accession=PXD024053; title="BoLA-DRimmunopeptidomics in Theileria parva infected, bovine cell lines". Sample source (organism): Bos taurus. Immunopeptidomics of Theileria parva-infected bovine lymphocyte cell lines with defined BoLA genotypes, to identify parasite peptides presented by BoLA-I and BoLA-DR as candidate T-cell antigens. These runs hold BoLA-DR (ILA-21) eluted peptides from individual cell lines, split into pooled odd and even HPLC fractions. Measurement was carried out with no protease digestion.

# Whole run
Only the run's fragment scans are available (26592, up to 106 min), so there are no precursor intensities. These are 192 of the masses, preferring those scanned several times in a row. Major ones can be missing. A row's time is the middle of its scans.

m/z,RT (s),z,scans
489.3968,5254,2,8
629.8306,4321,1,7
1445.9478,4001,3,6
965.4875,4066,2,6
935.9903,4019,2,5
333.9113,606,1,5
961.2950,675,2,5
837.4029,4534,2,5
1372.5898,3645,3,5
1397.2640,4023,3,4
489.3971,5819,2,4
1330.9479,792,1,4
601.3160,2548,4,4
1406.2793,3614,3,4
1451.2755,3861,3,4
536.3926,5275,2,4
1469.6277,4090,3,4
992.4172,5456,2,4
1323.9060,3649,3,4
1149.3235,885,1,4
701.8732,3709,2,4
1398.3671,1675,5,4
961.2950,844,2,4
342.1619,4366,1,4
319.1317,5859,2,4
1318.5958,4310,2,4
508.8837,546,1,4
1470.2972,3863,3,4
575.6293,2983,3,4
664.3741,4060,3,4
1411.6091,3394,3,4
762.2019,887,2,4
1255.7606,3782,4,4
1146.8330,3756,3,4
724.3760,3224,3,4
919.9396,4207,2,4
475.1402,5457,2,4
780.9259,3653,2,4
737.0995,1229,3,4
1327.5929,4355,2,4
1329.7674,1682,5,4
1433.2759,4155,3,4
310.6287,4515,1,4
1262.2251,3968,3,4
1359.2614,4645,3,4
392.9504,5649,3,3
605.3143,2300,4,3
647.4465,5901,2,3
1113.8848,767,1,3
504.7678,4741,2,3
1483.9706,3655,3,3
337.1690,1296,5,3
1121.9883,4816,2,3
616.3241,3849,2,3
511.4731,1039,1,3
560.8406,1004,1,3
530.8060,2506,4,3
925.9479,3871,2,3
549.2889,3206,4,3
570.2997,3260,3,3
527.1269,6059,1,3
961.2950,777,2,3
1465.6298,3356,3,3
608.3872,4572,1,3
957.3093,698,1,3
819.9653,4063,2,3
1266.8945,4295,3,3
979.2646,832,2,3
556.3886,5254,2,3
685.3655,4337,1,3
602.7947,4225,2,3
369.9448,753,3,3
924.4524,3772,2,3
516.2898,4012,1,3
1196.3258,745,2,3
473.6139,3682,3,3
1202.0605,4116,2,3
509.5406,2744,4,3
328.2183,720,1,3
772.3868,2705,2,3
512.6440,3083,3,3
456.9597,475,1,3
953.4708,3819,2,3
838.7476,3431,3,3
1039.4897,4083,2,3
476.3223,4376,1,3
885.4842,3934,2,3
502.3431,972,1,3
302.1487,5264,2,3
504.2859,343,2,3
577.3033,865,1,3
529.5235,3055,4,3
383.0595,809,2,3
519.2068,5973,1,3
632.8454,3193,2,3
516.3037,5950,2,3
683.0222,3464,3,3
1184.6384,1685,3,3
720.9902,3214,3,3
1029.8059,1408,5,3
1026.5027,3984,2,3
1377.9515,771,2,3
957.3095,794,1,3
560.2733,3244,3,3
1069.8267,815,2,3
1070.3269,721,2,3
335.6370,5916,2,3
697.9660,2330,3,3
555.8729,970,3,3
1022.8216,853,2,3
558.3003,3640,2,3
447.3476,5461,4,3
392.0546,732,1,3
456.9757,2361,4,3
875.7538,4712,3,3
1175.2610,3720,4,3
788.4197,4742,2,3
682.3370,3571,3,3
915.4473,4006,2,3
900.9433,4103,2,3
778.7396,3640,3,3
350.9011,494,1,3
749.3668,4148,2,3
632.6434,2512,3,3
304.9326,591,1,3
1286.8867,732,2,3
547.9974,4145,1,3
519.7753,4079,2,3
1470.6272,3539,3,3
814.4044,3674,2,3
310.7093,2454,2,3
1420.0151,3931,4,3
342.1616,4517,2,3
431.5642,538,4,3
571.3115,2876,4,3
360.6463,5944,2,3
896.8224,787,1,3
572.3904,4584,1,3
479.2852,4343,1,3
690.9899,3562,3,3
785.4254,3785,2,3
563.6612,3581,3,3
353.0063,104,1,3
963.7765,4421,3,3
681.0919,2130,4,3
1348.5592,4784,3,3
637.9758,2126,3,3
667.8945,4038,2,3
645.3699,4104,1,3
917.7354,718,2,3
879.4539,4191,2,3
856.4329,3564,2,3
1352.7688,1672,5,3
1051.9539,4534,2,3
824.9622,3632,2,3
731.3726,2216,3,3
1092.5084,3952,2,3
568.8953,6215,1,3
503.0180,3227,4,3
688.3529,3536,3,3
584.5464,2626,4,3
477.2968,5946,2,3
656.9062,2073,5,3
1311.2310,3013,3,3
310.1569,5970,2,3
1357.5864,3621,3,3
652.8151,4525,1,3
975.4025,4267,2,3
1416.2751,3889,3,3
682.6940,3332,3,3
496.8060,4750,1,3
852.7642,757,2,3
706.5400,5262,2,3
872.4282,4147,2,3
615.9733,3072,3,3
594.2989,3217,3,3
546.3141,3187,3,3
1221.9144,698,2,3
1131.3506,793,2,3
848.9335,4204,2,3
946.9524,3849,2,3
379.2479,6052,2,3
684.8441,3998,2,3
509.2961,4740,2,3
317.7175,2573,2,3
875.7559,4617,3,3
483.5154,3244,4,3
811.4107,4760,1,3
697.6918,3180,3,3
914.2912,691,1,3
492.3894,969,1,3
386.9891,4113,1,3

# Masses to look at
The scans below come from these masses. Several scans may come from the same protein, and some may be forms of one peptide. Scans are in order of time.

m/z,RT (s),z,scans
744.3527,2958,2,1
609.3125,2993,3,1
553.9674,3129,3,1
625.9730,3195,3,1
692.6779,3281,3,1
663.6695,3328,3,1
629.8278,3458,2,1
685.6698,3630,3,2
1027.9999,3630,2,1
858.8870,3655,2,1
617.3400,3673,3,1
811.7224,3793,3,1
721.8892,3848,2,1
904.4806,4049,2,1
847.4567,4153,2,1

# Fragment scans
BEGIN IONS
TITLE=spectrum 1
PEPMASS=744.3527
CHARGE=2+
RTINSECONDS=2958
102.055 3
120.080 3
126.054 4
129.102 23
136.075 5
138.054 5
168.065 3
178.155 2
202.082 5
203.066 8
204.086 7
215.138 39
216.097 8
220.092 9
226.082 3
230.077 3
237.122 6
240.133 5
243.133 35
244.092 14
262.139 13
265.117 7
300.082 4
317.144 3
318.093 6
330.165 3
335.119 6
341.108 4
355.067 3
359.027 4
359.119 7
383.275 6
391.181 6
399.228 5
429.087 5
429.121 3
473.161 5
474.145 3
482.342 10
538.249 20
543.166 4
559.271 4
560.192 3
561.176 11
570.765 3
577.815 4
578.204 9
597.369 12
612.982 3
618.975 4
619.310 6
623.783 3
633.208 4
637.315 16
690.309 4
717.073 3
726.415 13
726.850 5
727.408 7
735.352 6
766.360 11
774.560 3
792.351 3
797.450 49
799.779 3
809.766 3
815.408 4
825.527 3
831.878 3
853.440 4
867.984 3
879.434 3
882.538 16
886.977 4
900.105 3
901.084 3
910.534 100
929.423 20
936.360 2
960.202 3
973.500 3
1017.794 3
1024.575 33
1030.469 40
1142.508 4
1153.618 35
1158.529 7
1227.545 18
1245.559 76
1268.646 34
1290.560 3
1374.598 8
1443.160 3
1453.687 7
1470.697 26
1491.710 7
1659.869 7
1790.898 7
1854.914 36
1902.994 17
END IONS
Suggested sequence: LESQTYEVFEKD (prob. 99%)
Source protein: Protein arginine N-methyltransferase 5 (PRMT5, A7YW45)
What each peak is: imm(E) = 102.055 | imm(F) = 120.080 | imm(Y) = 136.075 | a2 = 215.138 | b2 = 243.133 | y2 = 262.139 | SQT internal = 317.144 | b3 = 330.165 | y3 = 391.181 | y4 = 538.249 | b5 = 559.271 | y9-H2O(2+) = 570.765 | y5-H2O = 619.310 | y5 = 637.315 | y6 = 766.360 | y7 = 929.423 | y8 = 1030.469 | y9 = 1158.529 | y10-H2O = 1227.545 | y10 = 1245.559 | y11 = 1374.598
Another precursor seems to contribute: RLIVDEAINEDNS (2+), giving y2 = 220.092 | y3 = 335.119 | b3 = 383.275 | b4 = 482.342 | y5 = 578.204 | b5 = 597.369 | b6 = 726.415 | b7 = 797.450 | b8 = 910.534 | b9 = 1024.575 | b10 = 1153.618 | b11 = 1268.646

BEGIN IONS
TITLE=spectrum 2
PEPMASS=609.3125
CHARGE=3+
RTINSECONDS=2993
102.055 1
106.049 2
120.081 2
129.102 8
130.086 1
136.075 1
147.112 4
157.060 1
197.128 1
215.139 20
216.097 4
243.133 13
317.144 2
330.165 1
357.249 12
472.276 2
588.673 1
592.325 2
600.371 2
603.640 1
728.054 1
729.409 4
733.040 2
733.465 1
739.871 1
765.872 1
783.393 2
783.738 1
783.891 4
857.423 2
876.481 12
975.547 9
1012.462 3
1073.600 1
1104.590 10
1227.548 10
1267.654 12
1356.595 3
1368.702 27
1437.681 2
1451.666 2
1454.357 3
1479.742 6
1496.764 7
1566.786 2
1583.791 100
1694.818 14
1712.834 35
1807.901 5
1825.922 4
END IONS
Against scan 1, this peptide measures about 338.22 Da heavier. Recurring here: scan 1's b2 and b3. Moved by the same mass: scan 1's y2 to 600.371 (y5 here), y3 to 729.409 (y6 here), y4 to 876.481 (y7 here), y5 to 975.547 (y8 here), y6 to 1104.590 (y9 here).
Suggested sequence: LESQTYEVFEKDPIK (prob. 99%)
Source protein: Protein arginine N-methyltransferase 5 (PRMT5, A7YW45)
What each peak is: imm(E) = 102.055 | imm(F) = 120.081 | y1-H2O = 129.102 | y1-NH3 = 130.086 | imm(Y) = 136.075 | y1 = 147.112 | a2 = 215.139 | SQ internal = 216.097 | b2 = 243.133 | SQT internal = 317.144 | b3 = 330.165 | y3 = 357.249 | y4 = 472.276 | y5 = 600.371 | precursor-NH3(3+) = 603.640 | y6 = 729.409 | y13-H2O(2+) = 783.393 | y13-NH3(2+) = 783.891 | y7 = 876.481 | y8 = 975.547 | y9 = 1104.590 | y10 = 1267.654 | y11 = 1368.702 | b12-H2O = 1451.666 | y12-NH3 = 1479.742 | y12 = 1496.764 | y13 = 1583.791 | y14-H2O = 1694.818 | y14 = 1712.834 | precursor = 1825.922

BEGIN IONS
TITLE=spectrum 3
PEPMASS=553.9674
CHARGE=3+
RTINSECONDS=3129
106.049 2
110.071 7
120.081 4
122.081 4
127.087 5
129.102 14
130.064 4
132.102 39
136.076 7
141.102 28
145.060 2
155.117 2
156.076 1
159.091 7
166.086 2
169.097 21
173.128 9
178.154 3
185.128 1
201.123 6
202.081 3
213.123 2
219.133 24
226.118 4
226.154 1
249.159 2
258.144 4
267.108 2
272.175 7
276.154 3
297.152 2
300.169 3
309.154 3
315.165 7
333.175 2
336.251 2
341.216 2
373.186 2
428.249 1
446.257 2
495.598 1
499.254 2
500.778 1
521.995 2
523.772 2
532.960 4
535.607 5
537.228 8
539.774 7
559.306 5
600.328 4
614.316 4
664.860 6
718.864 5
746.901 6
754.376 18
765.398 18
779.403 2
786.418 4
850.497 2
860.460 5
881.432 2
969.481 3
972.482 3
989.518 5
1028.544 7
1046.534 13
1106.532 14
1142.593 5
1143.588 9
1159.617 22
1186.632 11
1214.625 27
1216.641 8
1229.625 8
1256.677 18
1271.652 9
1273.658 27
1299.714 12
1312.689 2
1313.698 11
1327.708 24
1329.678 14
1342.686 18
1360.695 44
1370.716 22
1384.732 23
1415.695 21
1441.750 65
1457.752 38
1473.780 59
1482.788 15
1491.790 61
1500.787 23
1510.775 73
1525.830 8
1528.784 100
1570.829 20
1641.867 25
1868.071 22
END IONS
Suggested sequence: APPERKYSVWIGGSI (prob. 99%)
Source protein: Actin, cytoplasmic 2 (ACTG1, P63258) (or a close relative)
What each peak is: y1 = 132.102 | imm(Y) = 136.076 | a2 = 141.102 | GS internal = 145.060 | imm(W) = 159.091 | b2 = 169.097 | y2-H2O = 201.123 | GGS internal = 202.081 | y2 = 219.133 | y3-H2O = 258.144 | WI-CO internal = 272.175 | y3 = 276.154 | WI internal = 300.169 | y4-H2O = 315.165 | y4 = 333.175 | SVW internal = 373.186 | y5-H2O = 428.249 | y5 = 446.257 | y14-NH3(2+) = 786.418 | b9 = 1028.544 | a10 = 1186.632 | b10 = 1214.625 | a11 = 1299.714 | b11 = 1327.708 | b12 = 1384.732 | b13 = 1441.750 | y13-H2O = 1473.780 | y13 = 1491.790 | a14 = 1500.787 | b14-H2O = 1510.775 | b14 = 1528.784 | y14-H2O = 1570.829

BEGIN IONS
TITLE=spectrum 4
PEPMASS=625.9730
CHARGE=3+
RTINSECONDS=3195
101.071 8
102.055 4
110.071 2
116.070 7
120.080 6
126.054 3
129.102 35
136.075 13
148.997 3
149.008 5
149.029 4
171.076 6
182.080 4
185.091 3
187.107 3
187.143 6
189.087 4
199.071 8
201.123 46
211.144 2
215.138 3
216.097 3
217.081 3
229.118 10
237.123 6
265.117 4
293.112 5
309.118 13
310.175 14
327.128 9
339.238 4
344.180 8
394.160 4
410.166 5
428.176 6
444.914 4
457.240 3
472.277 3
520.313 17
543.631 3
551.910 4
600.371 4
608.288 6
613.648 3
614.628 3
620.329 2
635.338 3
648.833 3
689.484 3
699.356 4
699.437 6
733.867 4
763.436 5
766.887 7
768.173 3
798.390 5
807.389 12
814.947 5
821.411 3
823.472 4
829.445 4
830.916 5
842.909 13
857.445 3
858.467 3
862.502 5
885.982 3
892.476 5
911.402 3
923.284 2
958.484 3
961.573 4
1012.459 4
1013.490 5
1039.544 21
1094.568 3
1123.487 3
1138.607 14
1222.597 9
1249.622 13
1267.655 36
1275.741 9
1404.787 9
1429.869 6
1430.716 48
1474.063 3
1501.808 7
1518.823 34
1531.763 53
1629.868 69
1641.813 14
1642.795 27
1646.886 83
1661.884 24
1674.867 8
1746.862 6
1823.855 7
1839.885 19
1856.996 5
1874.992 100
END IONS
Suggested sequence: ESQTYEVFEKDPIKY (prob. 99%)
Source protein: Protein arginine N-methyltransferase 5 (PRMT5, A7YW45)
What each peak is: imm(Q) = 101.071 | a1 = 102.055 | imm(F) = 120.080 | imm(Y) = 136.075 | y1 = 182.080 | a2 = 189.087 | b2-H2O = 199.071 | b2 = 217.081 | y2 = 310.175 | b3-H2O = 327.128 | PIK internal = 339.238 | TYE internal = 394.160 | b4-H2O = 428.176 | y4 = 520.313 | y5 = 635.338 | y6 = 763.436 | y13-H2O(2+) = 821.411 | y7 = 892.476 | y8 = 1039.544 | y9 = 1138.607 | y10 = 1267.655 | y11 = 1430.716 | y12 = 1531.763 | y13-H2O = 1641.813 | y13-NH3 = 1642.795 | y14 = 1746.862

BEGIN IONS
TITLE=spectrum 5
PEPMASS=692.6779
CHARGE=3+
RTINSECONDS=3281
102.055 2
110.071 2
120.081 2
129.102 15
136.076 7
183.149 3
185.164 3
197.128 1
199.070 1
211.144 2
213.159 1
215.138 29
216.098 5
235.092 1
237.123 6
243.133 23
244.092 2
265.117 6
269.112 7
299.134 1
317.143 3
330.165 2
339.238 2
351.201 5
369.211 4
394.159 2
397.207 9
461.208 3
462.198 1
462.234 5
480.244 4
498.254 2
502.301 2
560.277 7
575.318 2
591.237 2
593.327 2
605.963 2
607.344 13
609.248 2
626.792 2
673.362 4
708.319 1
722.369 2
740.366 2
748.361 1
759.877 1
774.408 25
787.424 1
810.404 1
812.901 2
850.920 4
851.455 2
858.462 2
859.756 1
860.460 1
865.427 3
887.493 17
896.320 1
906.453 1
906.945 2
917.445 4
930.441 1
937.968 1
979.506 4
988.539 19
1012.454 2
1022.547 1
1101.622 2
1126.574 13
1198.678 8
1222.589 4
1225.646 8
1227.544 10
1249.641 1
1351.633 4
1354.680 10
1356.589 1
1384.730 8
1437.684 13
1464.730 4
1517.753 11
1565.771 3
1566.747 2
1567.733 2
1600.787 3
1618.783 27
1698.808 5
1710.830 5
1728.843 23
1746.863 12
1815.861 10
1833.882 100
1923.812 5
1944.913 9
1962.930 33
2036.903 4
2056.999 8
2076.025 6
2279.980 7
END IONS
Compared with scan 2, this peptide measures about 250.10 Da heavier. Shared peaks include that scan's b2 and b3. Shifted by that mass: scan 2's y1 to 397.207 (y3 here), y3 to 607.344 (y5 here), y4 to 722.369 (y6 here), y6 to 979.506 (y8 here), y7 to 1126.574 (y9 here).
Suggested sequence: LESQTYEVFEKDPIKYS (prob. 99%)
Source protein: Protein arginine N-methyltransferase 5 (PRMT5, A7YW45)
What each peak is: imm(E) = 102.055 | imm(F) = 120.081 | imm(Y) = 136.076 | PI-CO internal = 183.149 | PI internal = 211.144 | a2 = 215.138 | SQ internal = 216.098 | TY-CO internal = 237.123 | b2 = 243.133 | TY internal = 265.117 | y2 = 269.112 | SQT-H2O internal = 299.134 | SQT internal = 317.143 | b3 = 330.165 | PIK internal = 339.238 | TYE internal = 394.159 | y3 = 397.207 | PIKY internal = 502.301 | y5 = 607.344 | y6 = 722.369 | y15(2+) = 917.445 | y8 = 979.506 | y9 = 1126.574 | y10 = 1225.646 | y12 = 1517.753 | y13-H2O = 1600.787 | y13 = 1618.783 | y14-H2O = 1728.843 | y14 = 1746.863 | y15-H2O = 1815.861 | y15 = 1833.882 | y16-H2O = 1944.913 | y16 = 1962.930

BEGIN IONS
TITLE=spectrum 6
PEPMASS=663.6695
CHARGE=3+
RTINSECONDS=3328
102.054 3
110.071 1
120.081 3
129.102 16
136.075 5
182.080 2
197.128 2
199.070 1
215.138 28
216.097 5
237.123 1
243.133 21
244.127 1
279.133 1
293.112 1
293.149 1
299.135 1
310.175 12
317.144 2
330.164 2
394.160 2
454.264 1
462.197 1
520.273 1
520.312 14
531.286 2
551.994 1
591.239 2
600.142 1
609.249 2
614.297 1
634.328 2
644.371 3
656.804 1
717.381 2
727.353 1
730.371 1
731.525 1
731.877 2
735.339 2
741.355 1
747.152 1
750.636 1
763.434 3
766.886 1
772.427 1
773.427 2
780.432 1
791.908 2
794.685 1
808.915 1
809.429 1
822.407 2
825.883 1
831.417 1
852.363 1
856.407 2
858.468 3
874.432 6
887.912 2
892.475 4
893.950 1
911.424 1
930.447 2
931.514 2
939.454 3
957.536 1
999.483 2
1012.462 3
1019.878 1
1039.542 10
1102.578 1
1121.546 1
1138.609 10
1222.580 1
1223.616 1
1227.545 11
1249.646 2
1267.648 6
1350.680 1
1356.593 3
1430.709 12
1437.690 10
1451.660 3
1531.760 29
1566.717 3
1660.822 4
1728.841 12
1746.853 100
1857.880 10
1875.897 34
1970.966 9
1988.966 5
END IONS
Compared with scan 5, the neutral mass is about 87.03 Da lighter. Recurring here: that scan's b2 and b3. Moved by the same mass: that scan's y3 to 310.175 (y2 here), y5 to 520.312 (y4 here), y8 to 892.475 (y7 here), y9 to 1039.542 (y8 here), y10 to 1138.609 (y9 here).
Suggested sequence: LESQTYEVFEKDPIKY (prob. 99%)
Source protein: Protein arginine N-methyltransferase 5 (PRMT5, A7YW45)
What each peak is: imm(E) = 102.054 | imm(F) = 120.081 | imm(Y) = 136.075 | y1 = 182.080 | a2 = 215.138 | SQ internal = 216.097 | b2 = 243.133 | KD internal = 244.127 | YE internal = 293.112 | y2-NH3 = 293.149 | SQT-H2O internal = 299.135 | y2 = 310.175 | SQT internal = 317.144 | b3 = 330.164 | TYE internal = 394.160 | KDPI internal = 454.264 | y8(2+) = 520.273 | y4 = 520.312 | y10(2+) = 634.328 | b12(2+) = 735.339 | y6 = 763.434 | y7 = 892.475 | y8 = 1039.542 | y9 = 1138.609 | y10-H2O = 1249.646 | y10 = 1267.648 | y11 = 1430.709 | b12-H2O = 1451.660 | y12 = 1531.760 | b13 = 1566.717 | y14-H2O = 1728.841 | y14 = 1746.853 | y15-H2O = 1857.880 | y15 = 1875.897 | precursor = 1988.966

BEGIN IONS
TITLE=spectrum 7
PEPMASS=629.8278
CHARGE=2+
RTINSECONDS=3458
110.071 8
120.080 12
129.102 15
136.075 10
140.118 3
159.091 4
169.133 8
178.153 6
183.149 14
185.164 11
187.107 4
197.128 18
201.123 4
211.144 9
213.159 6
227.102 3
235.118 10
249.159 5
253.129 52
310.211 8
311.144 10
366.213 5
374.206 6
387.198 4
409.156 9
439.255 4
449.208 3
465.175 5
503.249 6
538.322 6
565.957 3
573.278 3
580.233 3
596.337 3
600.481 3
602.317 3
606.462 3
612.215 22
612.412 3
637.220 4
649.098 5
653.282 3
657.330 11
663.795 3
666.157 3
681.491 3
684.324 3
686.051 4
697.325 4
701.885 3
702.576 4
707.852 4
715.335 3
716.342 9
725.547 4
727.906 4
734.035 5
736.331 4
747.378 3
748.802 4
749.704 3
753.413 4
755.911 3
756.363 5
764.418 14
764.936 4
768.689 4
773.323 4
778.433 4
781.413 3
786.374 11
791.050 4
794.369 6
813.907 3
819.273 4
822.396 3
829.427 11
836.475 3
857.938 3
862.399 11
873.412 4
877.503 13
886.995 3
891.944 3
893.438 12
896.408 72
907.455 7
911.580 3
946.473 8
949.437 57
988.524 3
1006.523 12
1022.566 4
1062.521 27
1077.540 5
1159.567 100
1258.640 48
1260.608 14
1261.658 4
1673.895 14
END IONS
Suggested sequence: VPIYEGYALPH (prob. 99%)
Source protein: Actin, cytoplasmic 2 (ACTG1, P63258) (or a close relative)
What each peak is: imm(H) = 110.071 | imm(Y) = 136.075 | a2 = 169.133 | b2 = 197.128 | y2-H2O = 235.118 | y2 = 253.129 | b3 = 310.211 | y3 = 366.213 | PIY internal = 374.206 | PIYE internal = 503.249 | b5 = 602.317 | y6 = 657.330 | y7 = 786.374 | b7 = 822.396 | b8 = 893.438 | y8 = 949.437 | b9 = 1006.523 | y9 = 1062.521 | y10 = 1159.567 | precursor = 1258.640
Another precursor seems to contribute: VPIVEPEILPDGDHDLK (3+), giving b5 = 538.322 | y6 = 684.324 | b7 = 764.418 | b8 = 877.503 | y8 = 896.408

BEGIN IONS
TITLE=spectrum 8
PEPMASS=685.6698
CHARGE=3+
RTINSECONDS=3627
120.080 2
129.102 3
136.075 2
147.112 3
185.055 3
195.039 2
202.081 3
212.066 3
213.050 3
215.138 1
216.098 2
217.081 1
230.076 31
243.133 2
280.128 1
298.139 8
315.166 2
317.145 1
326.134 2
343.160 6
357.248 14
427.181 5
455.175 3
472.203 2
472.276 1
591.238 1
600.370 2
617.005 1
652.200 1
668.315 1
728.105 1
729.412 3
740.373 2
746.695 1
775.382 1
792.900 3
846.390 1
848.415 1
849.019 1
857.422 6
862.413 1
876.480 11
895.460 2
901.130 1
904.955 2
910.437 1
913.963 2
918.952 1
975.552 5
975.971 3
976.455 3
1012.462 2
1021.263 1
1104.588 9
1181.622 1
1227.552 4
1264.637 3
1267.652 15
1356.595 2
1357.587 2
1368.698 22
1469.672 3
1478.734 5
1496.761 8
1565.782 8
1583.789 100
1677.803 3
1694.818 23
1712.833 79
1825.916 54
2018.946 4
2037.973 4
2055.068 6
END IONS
Relative to scan 2, the neutral mass is about 229.07 Da heavier. The peaks in common include scan 2's y7, y8, y9, y10, y11, y12, y13 and y14. Moved by the same mass: scan 2's b2 to 472.203 (b4 here).
Suggested sequence: DNLESQTYEVFEKDPIK (prob. 99%)
Source protein: Protein arginine N-methyltransferase 5 (PRMT5, A7YW45)
What each peak is: imm(F) = 120.080 | y1-H2O = 129.102 | imm(Y) = 136.075 | y1 = 147.112 | a2 = 202.081 | b2-H2O = 212.066 | b2-NH3 = 213.050 | LE-CO internal = 215.138 | SQ internal = 216.098 | ES internal = 217.081 | b2 = 230.076 | LE internal = 243.133 | a3 = 315.166 | SQT internal = 317.145 | b3-NH3 = 326.134 | b3 = 343.160 | y3 = 357.248 | b4-NH3 = 455.175 | b4 = 472.203 | y4 = 472.276 | y5 = 600.370 | y6 = 729.412 | y12-NH3(2+) = 740.373 | y14-NH3(2+) = 848.415 | y7 = 876.480 | y15-NH3(2+) = 904.955 | y8 = 975.552 | y9 = 1104.588 | y10 = 1267.652 | y11 = 1368.698 | y12 = 1496.761 | y13-H2O = 1565.782 | y13 = 1583.789 | y14-H2O = 1694.818 | y14 = 1712.833 | y15 = 1825.916

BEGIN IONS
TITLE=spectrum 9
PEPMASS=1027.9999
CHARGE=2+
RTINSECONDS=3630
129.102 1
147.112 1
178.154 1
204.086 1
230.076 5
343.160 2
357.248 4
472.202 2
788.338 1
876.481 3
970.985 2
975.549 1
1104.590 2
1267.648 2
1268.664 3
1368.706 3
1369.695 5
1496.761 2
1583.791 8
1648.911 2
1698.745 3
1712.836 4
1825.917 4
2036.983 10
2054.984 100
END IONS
Same neutral mass as scan 8, at another charge and at about the same time. Shared peaks include that scan's y8, y9, y10, y11, y12, y13, y14 and y15.
Suggested sequence: DNLESQTYEVFEKDPIK (prob. 99%)
Source protein: Protein arginine N-methyltransferase 5 (PRMT5, A7YW45)
What each peak is: y1-H2O = 129.102 | y1 = 147.112 | b2 = 230.076 | b3 = 343.160 | y3 = 357.248 | b4 = 472.202 | b7 = 788.338 | y7 = 876.481 | y8 = 975.549 | y9 = 1104.590 | y10 = 1267.648 | y11 = 1368.706 | y12 = 1496.761 | y13 = 1583.791 | b14 = 1698.745 | y14 = 1712.836 | y15 = 1825.917 | precursor = 2054.984

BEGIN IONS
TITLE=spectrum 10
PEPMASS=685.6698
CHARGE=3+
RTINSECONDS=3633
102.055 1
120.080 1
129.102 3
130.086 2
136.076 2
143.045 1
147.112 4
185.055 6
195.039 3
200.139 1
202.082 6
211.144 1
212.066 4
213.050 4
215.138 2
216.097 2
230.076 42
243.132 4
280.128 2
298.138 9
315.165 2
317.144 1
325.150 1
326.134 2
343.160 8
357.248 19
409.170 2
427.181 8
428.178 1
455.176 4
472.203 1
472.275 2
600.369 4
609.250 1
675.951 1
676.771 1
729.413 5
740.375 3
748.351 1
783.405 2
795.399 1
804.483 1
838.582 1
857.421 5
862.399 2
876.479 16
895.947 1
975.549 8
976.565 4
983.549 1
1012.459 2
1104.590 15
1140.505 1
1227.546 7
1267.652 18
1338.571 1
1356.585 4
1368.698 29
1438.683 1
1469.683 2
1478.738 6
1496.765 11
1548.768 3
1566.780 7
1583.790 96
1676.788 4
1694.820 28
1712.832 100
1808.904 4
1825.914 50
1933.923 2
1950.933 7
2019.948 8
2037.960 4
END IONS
The same precursor as scan 8 and at about the same time. Shared peaks include that scan's y8, y9, y10, y11, y12, y13, y14 and y15.
Suggested sequence: DNLESQTYEVFEKDPIK (prob. 99%)
Source protein: Protein arginine N-methyltransferase 5 (PRMT5, A7YW45)
What each peak is: imm(E) = 102.055 | imm(F) = 120.080 | y1-H2O = 129.102 | y1-NH3 = 130.086 | imm(Y) = 136.076 | y1 = 147.112 | a2 = 202.082 | PI internal = 211.144 | b2-H2O = 212.066 | b2-NH3 = 213.050 | LE-CO internal = 215.138 | SQ internal = 216.097 | b2 = 230.076 | LE internal = 243.132 | a3 = 315.165 | SQT internal = 317.144 | b3-H2O = 325.150 | b3-NH3 = 326.134 | b3 = 343.160 | y3 = 357.248 | b4-NH3 = 455.176 | b4 = 472.203 | y4 = 472.275 | y5 = 600.369 | y6 = 729.413 | y12-NH3(2+) = 740.375 | y7 = 876.479 | y8 = 975.549 | y9 = 1104.590 | y10 = 1267.652 | y11 = 1368.698 | y12-H2O = 1478.738 | y12 = 1496.765 | y13 = 1583.790 | y14-H2O = 1694.820 | y14 = 1712.832 | y15-NH3 = 1808.904 | y15 = 1825.914

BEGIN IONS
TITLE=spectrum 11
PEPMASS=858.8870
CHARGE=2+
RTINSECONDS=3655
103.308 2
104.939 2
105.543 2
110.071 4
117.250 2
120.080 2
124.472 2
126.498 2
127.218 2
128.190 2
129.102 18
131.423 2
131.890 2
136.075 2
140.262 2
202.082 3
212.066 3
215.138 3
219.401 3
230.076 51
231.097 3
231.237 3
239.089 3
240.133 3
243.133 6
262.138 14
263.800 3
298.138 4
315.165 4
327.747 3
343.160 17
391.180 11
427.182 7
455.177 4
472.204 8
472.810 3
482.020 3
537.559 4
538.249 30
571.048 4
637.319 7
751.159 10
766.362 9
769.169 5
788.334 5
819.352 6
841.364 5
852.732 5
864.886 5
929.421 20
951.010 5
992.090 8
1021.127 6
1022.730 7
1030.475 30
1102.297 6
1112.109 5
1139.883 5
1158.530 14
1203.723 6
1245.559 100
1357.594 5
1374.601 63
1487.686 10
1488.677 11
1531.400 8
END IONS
Relative to scan 1, this peptide measures about 229.07 Da heavier. Shared peaks include scan 1's y4, y5, y6, y7, y8, y9, y10 and y11. Moved by the same mass: scan 1's b2 to 472.204 (b4 here), b5 to 788.334 (b7 here).
Suggested sequence: DNLESQTYEVFEKD (prob. 99%)
Source protein: Protein arginine N-methyltransferase 5 (PRMT5, A7YW45)
What each peak is: imm(F) = 120.080 | imm(Y) = 136.075 | a2 = 202.082 | b2-H2O = 212.066 | LE-CO internal = 215.138 | b2 = 230.076 | LE internal = 243.133 | y2 = 262.138 | a3 = 315.165 | b3 = 343.160 | y3 = 391.180 | b4-NH3 = 455.177 | b4 = 472.204 | y4 = 538.249 | y5 = 637.319 | y6 = 766.362 | b7 = 788.334 | y7 = 929.421 | y8 = 1030.475 | y9 = 1158.530 | y10 = 1245.559 | y11 = 1374.601 | y12 = 1487.686 | y12 isotope = 1488.677

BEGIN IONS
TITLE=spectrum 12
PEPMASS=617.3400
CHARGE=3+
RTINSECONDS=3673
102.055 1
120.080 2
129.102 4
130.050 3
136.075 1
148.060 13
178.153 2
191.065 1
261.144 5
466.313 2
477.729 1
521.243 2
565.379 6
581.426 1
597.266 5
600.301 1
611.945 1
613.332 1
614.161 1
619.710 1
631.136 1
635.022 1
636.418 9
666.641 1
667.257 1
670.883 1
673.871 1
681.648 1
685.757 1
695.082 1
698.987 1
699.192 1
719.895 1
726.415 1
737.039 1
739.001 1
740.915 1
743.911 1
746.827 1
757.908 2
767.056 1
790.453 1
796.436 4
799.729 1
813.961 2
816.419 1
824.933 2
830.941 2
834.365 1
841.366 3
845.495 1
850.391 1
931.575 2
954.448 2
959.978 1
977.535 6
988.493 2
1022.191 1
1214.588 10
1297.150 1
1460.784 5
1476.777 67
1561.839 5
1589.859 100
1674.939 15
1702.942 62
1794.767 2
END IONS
Suggested sequence: RVPLVAPEDLRDDIIE (prob. 99%)
Source protein: Protein arginine N-methyltransferase 5 (PRMT5, A7YW45)
What each peak is: imm(E) = 102.055 | b2-NH3(2+) = 120.080 | y1-H2O = 130.050 | y1 = 148.060 | y2 = 261.144 | b4 = 466.313 | b5 = 565.379 | b6 = 636.418 | b9 = 977.535 | y8 = 988.493 | y10 = 1214.588 | b13 = 1476.777 | b14 = 1589.859 | a15 = 1674.939 | b15 = 1702.942

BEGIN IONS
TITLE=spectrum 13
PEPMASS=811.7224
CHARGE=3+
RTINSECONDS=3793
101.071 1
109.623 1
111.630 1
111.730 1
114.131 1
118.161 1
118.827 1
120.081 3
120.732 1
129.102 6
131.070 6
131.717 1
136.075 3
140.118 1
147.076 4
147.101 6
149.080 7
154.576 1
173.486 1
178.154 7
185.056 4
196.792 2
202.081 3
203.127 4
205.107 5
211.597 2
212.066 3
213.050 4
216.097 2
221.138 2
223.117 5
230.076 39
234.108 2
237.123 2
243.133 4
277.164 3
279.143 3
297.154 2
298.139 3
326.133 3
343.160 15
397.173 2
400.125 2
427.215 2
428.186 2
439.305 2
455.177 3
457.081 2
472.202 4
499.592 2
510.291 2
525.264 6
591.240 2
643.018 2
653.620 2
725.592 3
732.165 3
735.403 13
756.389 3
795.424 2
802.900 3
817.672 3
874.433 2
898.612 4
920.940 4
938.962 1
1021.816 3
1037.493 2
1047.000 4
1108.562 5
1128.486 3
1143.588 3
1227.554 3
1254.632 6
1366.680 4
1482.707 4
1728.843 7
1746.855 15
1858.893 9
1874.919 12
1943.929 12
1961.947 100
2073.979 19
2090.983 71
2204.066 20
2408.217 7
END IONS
Against scan 8, this peptide measures about 378.16 Da heavier. The peaks in common include that scan's b2, b3 and b4. Shifted by that mass: that scan's y1 to 525.264 (y4 here), y3 to 735.403 (y6 here), y7 to 1254.632 (y10 here), y11 to 1746.855 (y14 here), y12 to 1874.919 (y15 here).
Suggested sequence: DNLESQTYEVFEKDPIKYSQ (prob. 99%)
Source protein: Protein arginine N-methyltransferase 5 (PRMT5, A7YW45)
What each peak is: imm(Q) = 101.071 | imm(F) = 120.081 | imm(Y) = 136.075 | y1 = 147.076 | a2 = 202.081 | b2-H2O = 212.066 | b2-NH3 = 213.050 | y2-H2O = 216.097 | b2 = 230.076 | y2 = 234.108 | LE internal = 243.133 | b3-NH3 = 326.133 | b3 = 343.160 | y3 = 397.173 | b4-NH3 = 455.177 | b4 = 472.202 | y4 = 525.264 | y6 = 735.403 | y10 = 1254.632 | y14-H2O = 1728.843 | y14 = 1746.855 | y15 = 1874.919 | y16-H2O = 1943.929 | y16 = 1961.947 | y17 = 2090.983 | y18 = 2204.066

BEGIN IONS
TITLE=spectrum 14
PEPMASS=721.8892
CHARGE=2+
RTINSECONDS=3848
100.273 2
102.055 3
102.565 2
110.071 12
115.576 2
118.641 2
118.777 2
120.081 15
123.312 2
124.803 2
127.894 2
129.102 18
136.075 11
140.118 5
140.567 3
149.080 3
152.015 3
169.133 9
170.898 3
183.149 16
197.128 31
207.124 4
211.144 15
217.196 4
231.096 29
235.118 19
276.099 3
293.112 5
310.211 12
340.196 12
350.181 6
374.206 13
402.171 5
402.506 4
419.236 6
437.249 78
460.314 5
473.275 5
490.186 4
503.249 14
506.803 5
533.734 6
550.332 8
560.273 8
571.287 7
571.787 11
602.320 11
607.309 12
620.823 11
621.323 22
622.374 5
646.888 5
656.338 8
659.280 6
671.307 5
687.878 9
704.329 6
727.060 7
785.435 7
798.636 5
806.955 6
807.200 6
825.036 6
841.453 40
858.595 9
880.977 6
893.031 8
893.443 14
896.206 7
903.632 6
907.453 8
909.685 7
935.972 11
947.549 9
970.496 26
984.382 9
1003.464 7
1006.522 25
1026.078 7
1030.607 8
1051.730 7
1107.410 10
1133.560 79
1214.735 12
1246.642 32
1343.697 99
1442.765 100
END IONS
Against scan 7, this peptide measures about 184.12 Da heavier. Recurring here: that scan's b2, b3, b5, b8 and b9. Moved by the same mass: scan 7's y2 to 437.249 (y4 here), y3 to 550.332 (y5 here), y6 to 841.453 (y8 here), y7 to 970.496 (y9 here), y8 to 1133.560 (y10 here).
Suggested sequence: VPIYEGYALPHAI (prob. 99%)
Source protein: Actin, cytoplasmic 2 (ACTG1, P63258) (or a close relative)
What each peak is: imm(E) = 102.055 | imm(H) = 110.071 | imm(Y) = 136.075 | a2 = 169.133 | PI-CO internal = 183.149 | b2 = 197.128 | PH-CO internal = 207.124 | PI internal = 211.144 | PH internal = 235.118 | YE internal = 293.112 | b3 = 310.211 | y3 = 340.196 | PIY internal = 374.206 | y4-H2O = 419.236 | y4 = 437.249 | b4 = 473.275 | PIYE internal = 503.249 | y5 = 550.332 | PIYEG internal = 560.273 | b5 = 602.320 | b11(2+) = 620.823 | b12(2+) = 656.338 | y8 = 841.453 | b8 = 893.443 | y9 = 970.496 | b9 = 1006.522 | y10 = 1133.560 | y11 = 1246.642 | y12 = 1343.697 | precursor = 1442.765

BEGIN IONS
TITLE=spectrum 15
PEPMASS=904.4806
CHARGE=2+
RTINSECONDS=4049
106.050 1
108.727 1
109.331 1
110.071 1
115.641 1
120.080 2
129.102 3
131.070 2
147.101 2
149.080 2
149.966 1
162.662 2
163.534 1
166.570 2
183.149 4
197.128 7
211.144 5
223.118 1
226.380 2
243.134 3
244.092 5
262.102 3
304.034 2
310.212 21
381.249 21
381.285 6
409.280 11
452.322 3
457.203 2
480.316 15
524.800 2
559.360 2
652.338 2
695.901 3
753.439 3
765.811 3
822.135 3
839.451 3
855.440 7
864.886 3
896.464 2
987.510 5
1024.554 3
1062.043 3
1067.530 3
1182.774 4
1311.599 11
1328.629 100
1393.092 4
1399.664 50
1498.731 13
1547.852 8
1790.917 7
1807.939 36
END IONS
Suggested sequence: VPLVAPEDLRDDIIEN (prob. 90%)
Source protein: Protein arginine N-methyltransferase 5 (PRMT5, A7YW45)
What each peak is: PL-CO internal = 183.149 | b2 = 197.128 | PL internal = 211.144 | IE internal = 243.134 | y2-H2O = 244.092 | y2 = 262.102 | b3 = 310.212 | PLVA internal = 381.249 | a4 = 381.285 | b4 = 409.280 | a5 = 452.322 | b5 = 480.316 | b6-H2O = 559.360 | y8 = 987.510 | y11-NH3 = 1311.599 | y11 = 1328.629 | y12 = 1399.664 | y13 = 1498.731 | precursor = 1807.939

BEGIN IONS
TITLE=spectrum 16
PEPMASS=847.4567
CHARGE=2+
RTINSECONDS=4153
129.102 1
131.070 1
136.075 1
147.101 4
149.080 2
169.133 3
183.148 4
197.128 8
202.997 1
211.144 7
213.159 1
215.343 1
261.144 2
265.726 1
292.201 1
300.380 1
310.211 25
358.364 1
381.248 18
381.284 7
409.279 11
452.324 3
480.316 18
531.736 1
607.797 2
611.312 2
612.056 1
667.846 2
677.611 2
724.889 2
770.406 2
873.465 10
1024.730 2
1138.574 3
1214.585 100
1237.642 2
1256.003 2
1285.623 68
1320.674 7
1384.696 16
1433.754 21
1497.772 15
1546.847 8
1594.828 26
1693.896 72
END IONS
Relative to scan 15, the neutral mass is about 114.05 Da lighter. Recurring here: scan 15's b2, b3, b4 and b5. Shifted by that mass: scan 15's y8 to 873.465 (y7 here), y11 to 1214.585 (y10 here), y12 to 1285.623 (y11 here), y13 to 1384.696 (y12 here).
Suggested sequence: VPLVAPEDLRDDIIE (prob. 99%)
Source protein: Protein arginine N-methyltransferase 5 (PRMT5, A7YW45)
What each peak is: a2 = 169.133 | PL-CO internal = 183.148 | b2 = 197.128 | PL internal = 211.144 | LV internal = 213.159 | y2 = 261.144 | b3-H2O = 292.201 | b3 = 310.211 | PLVA internal = 381.248 | a4 = 381.284 | b4 = 409.279 | a5 = 452.324 | b5 = 480.316 | y10(2+) = 607.797 | PEDLR internal = 611.312 | y7 = 873.465 | y10 = 1214.585 | y11 = 1285.623 | b12 = 1320.674 | y12 = 1384.696 | b13 = 1433.754 | y13 = 1497.772 | b14 = 1546.847 | y14 = 1594.828 | precursor = 1693.896

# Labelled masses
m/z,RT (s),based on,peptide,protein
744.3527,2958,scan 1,LESQTYEVFEKD,PRMT5
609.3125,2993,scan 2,LESQTYEVFEKDPIK,PRMT5
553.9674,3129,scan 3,APPERKYSVWIGGSI,ACTG1 (or a close relative)
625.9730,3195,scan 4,ESQTYEVFEKDPIKY,PRMT5
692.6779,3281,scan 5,LESQTYEVFEKDPIKYS,PRMT5
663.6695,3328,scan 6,LESQTYEVFEKDPIKY,PRMT5
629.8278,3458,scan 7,VPIYEGYALPH,ACTG1 (or a close relative)
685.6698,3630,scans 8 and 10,DNLESQTYEVFEKDPIK,PRMT5
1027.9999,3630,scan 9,DNLESQTYEVFEKDPIK,PRMT5
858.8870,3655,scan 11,DNLESQTYEVFEKD,PRMT5
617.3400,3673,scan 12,RVPLVAPEDLRDDIIE,PRMT5
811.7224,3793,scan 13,DNLESQTYEVFEKDPIKYSQ,PRMT5
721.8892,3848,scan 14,VPIYEGYALPHAI,ACTG1 (or a close relative)
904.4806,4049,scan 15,VPLVAPEDLRDDIIEN,PRMT5
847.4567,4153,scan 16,VPLVAPEDLRDDIIE,PRMT5

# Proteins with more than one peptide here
- Scans 1, 2, 4, 5, 6, 8, 9, 10, 11, 12, 13, 15 and 16: 11 peptides of Protein arginine N-methyltransferase 5 (PRMT5, A7YW45). These scans cover residues 154-170 and 317-336 of its 637 residues.
- Scans 3, 7 and 14: 3 peptides of Actin, cytoplasmic 2 (ACTG1, P63258). These scans cover residues 163-175 and 331-345 of its 375 residues. Each could also come from a close relative.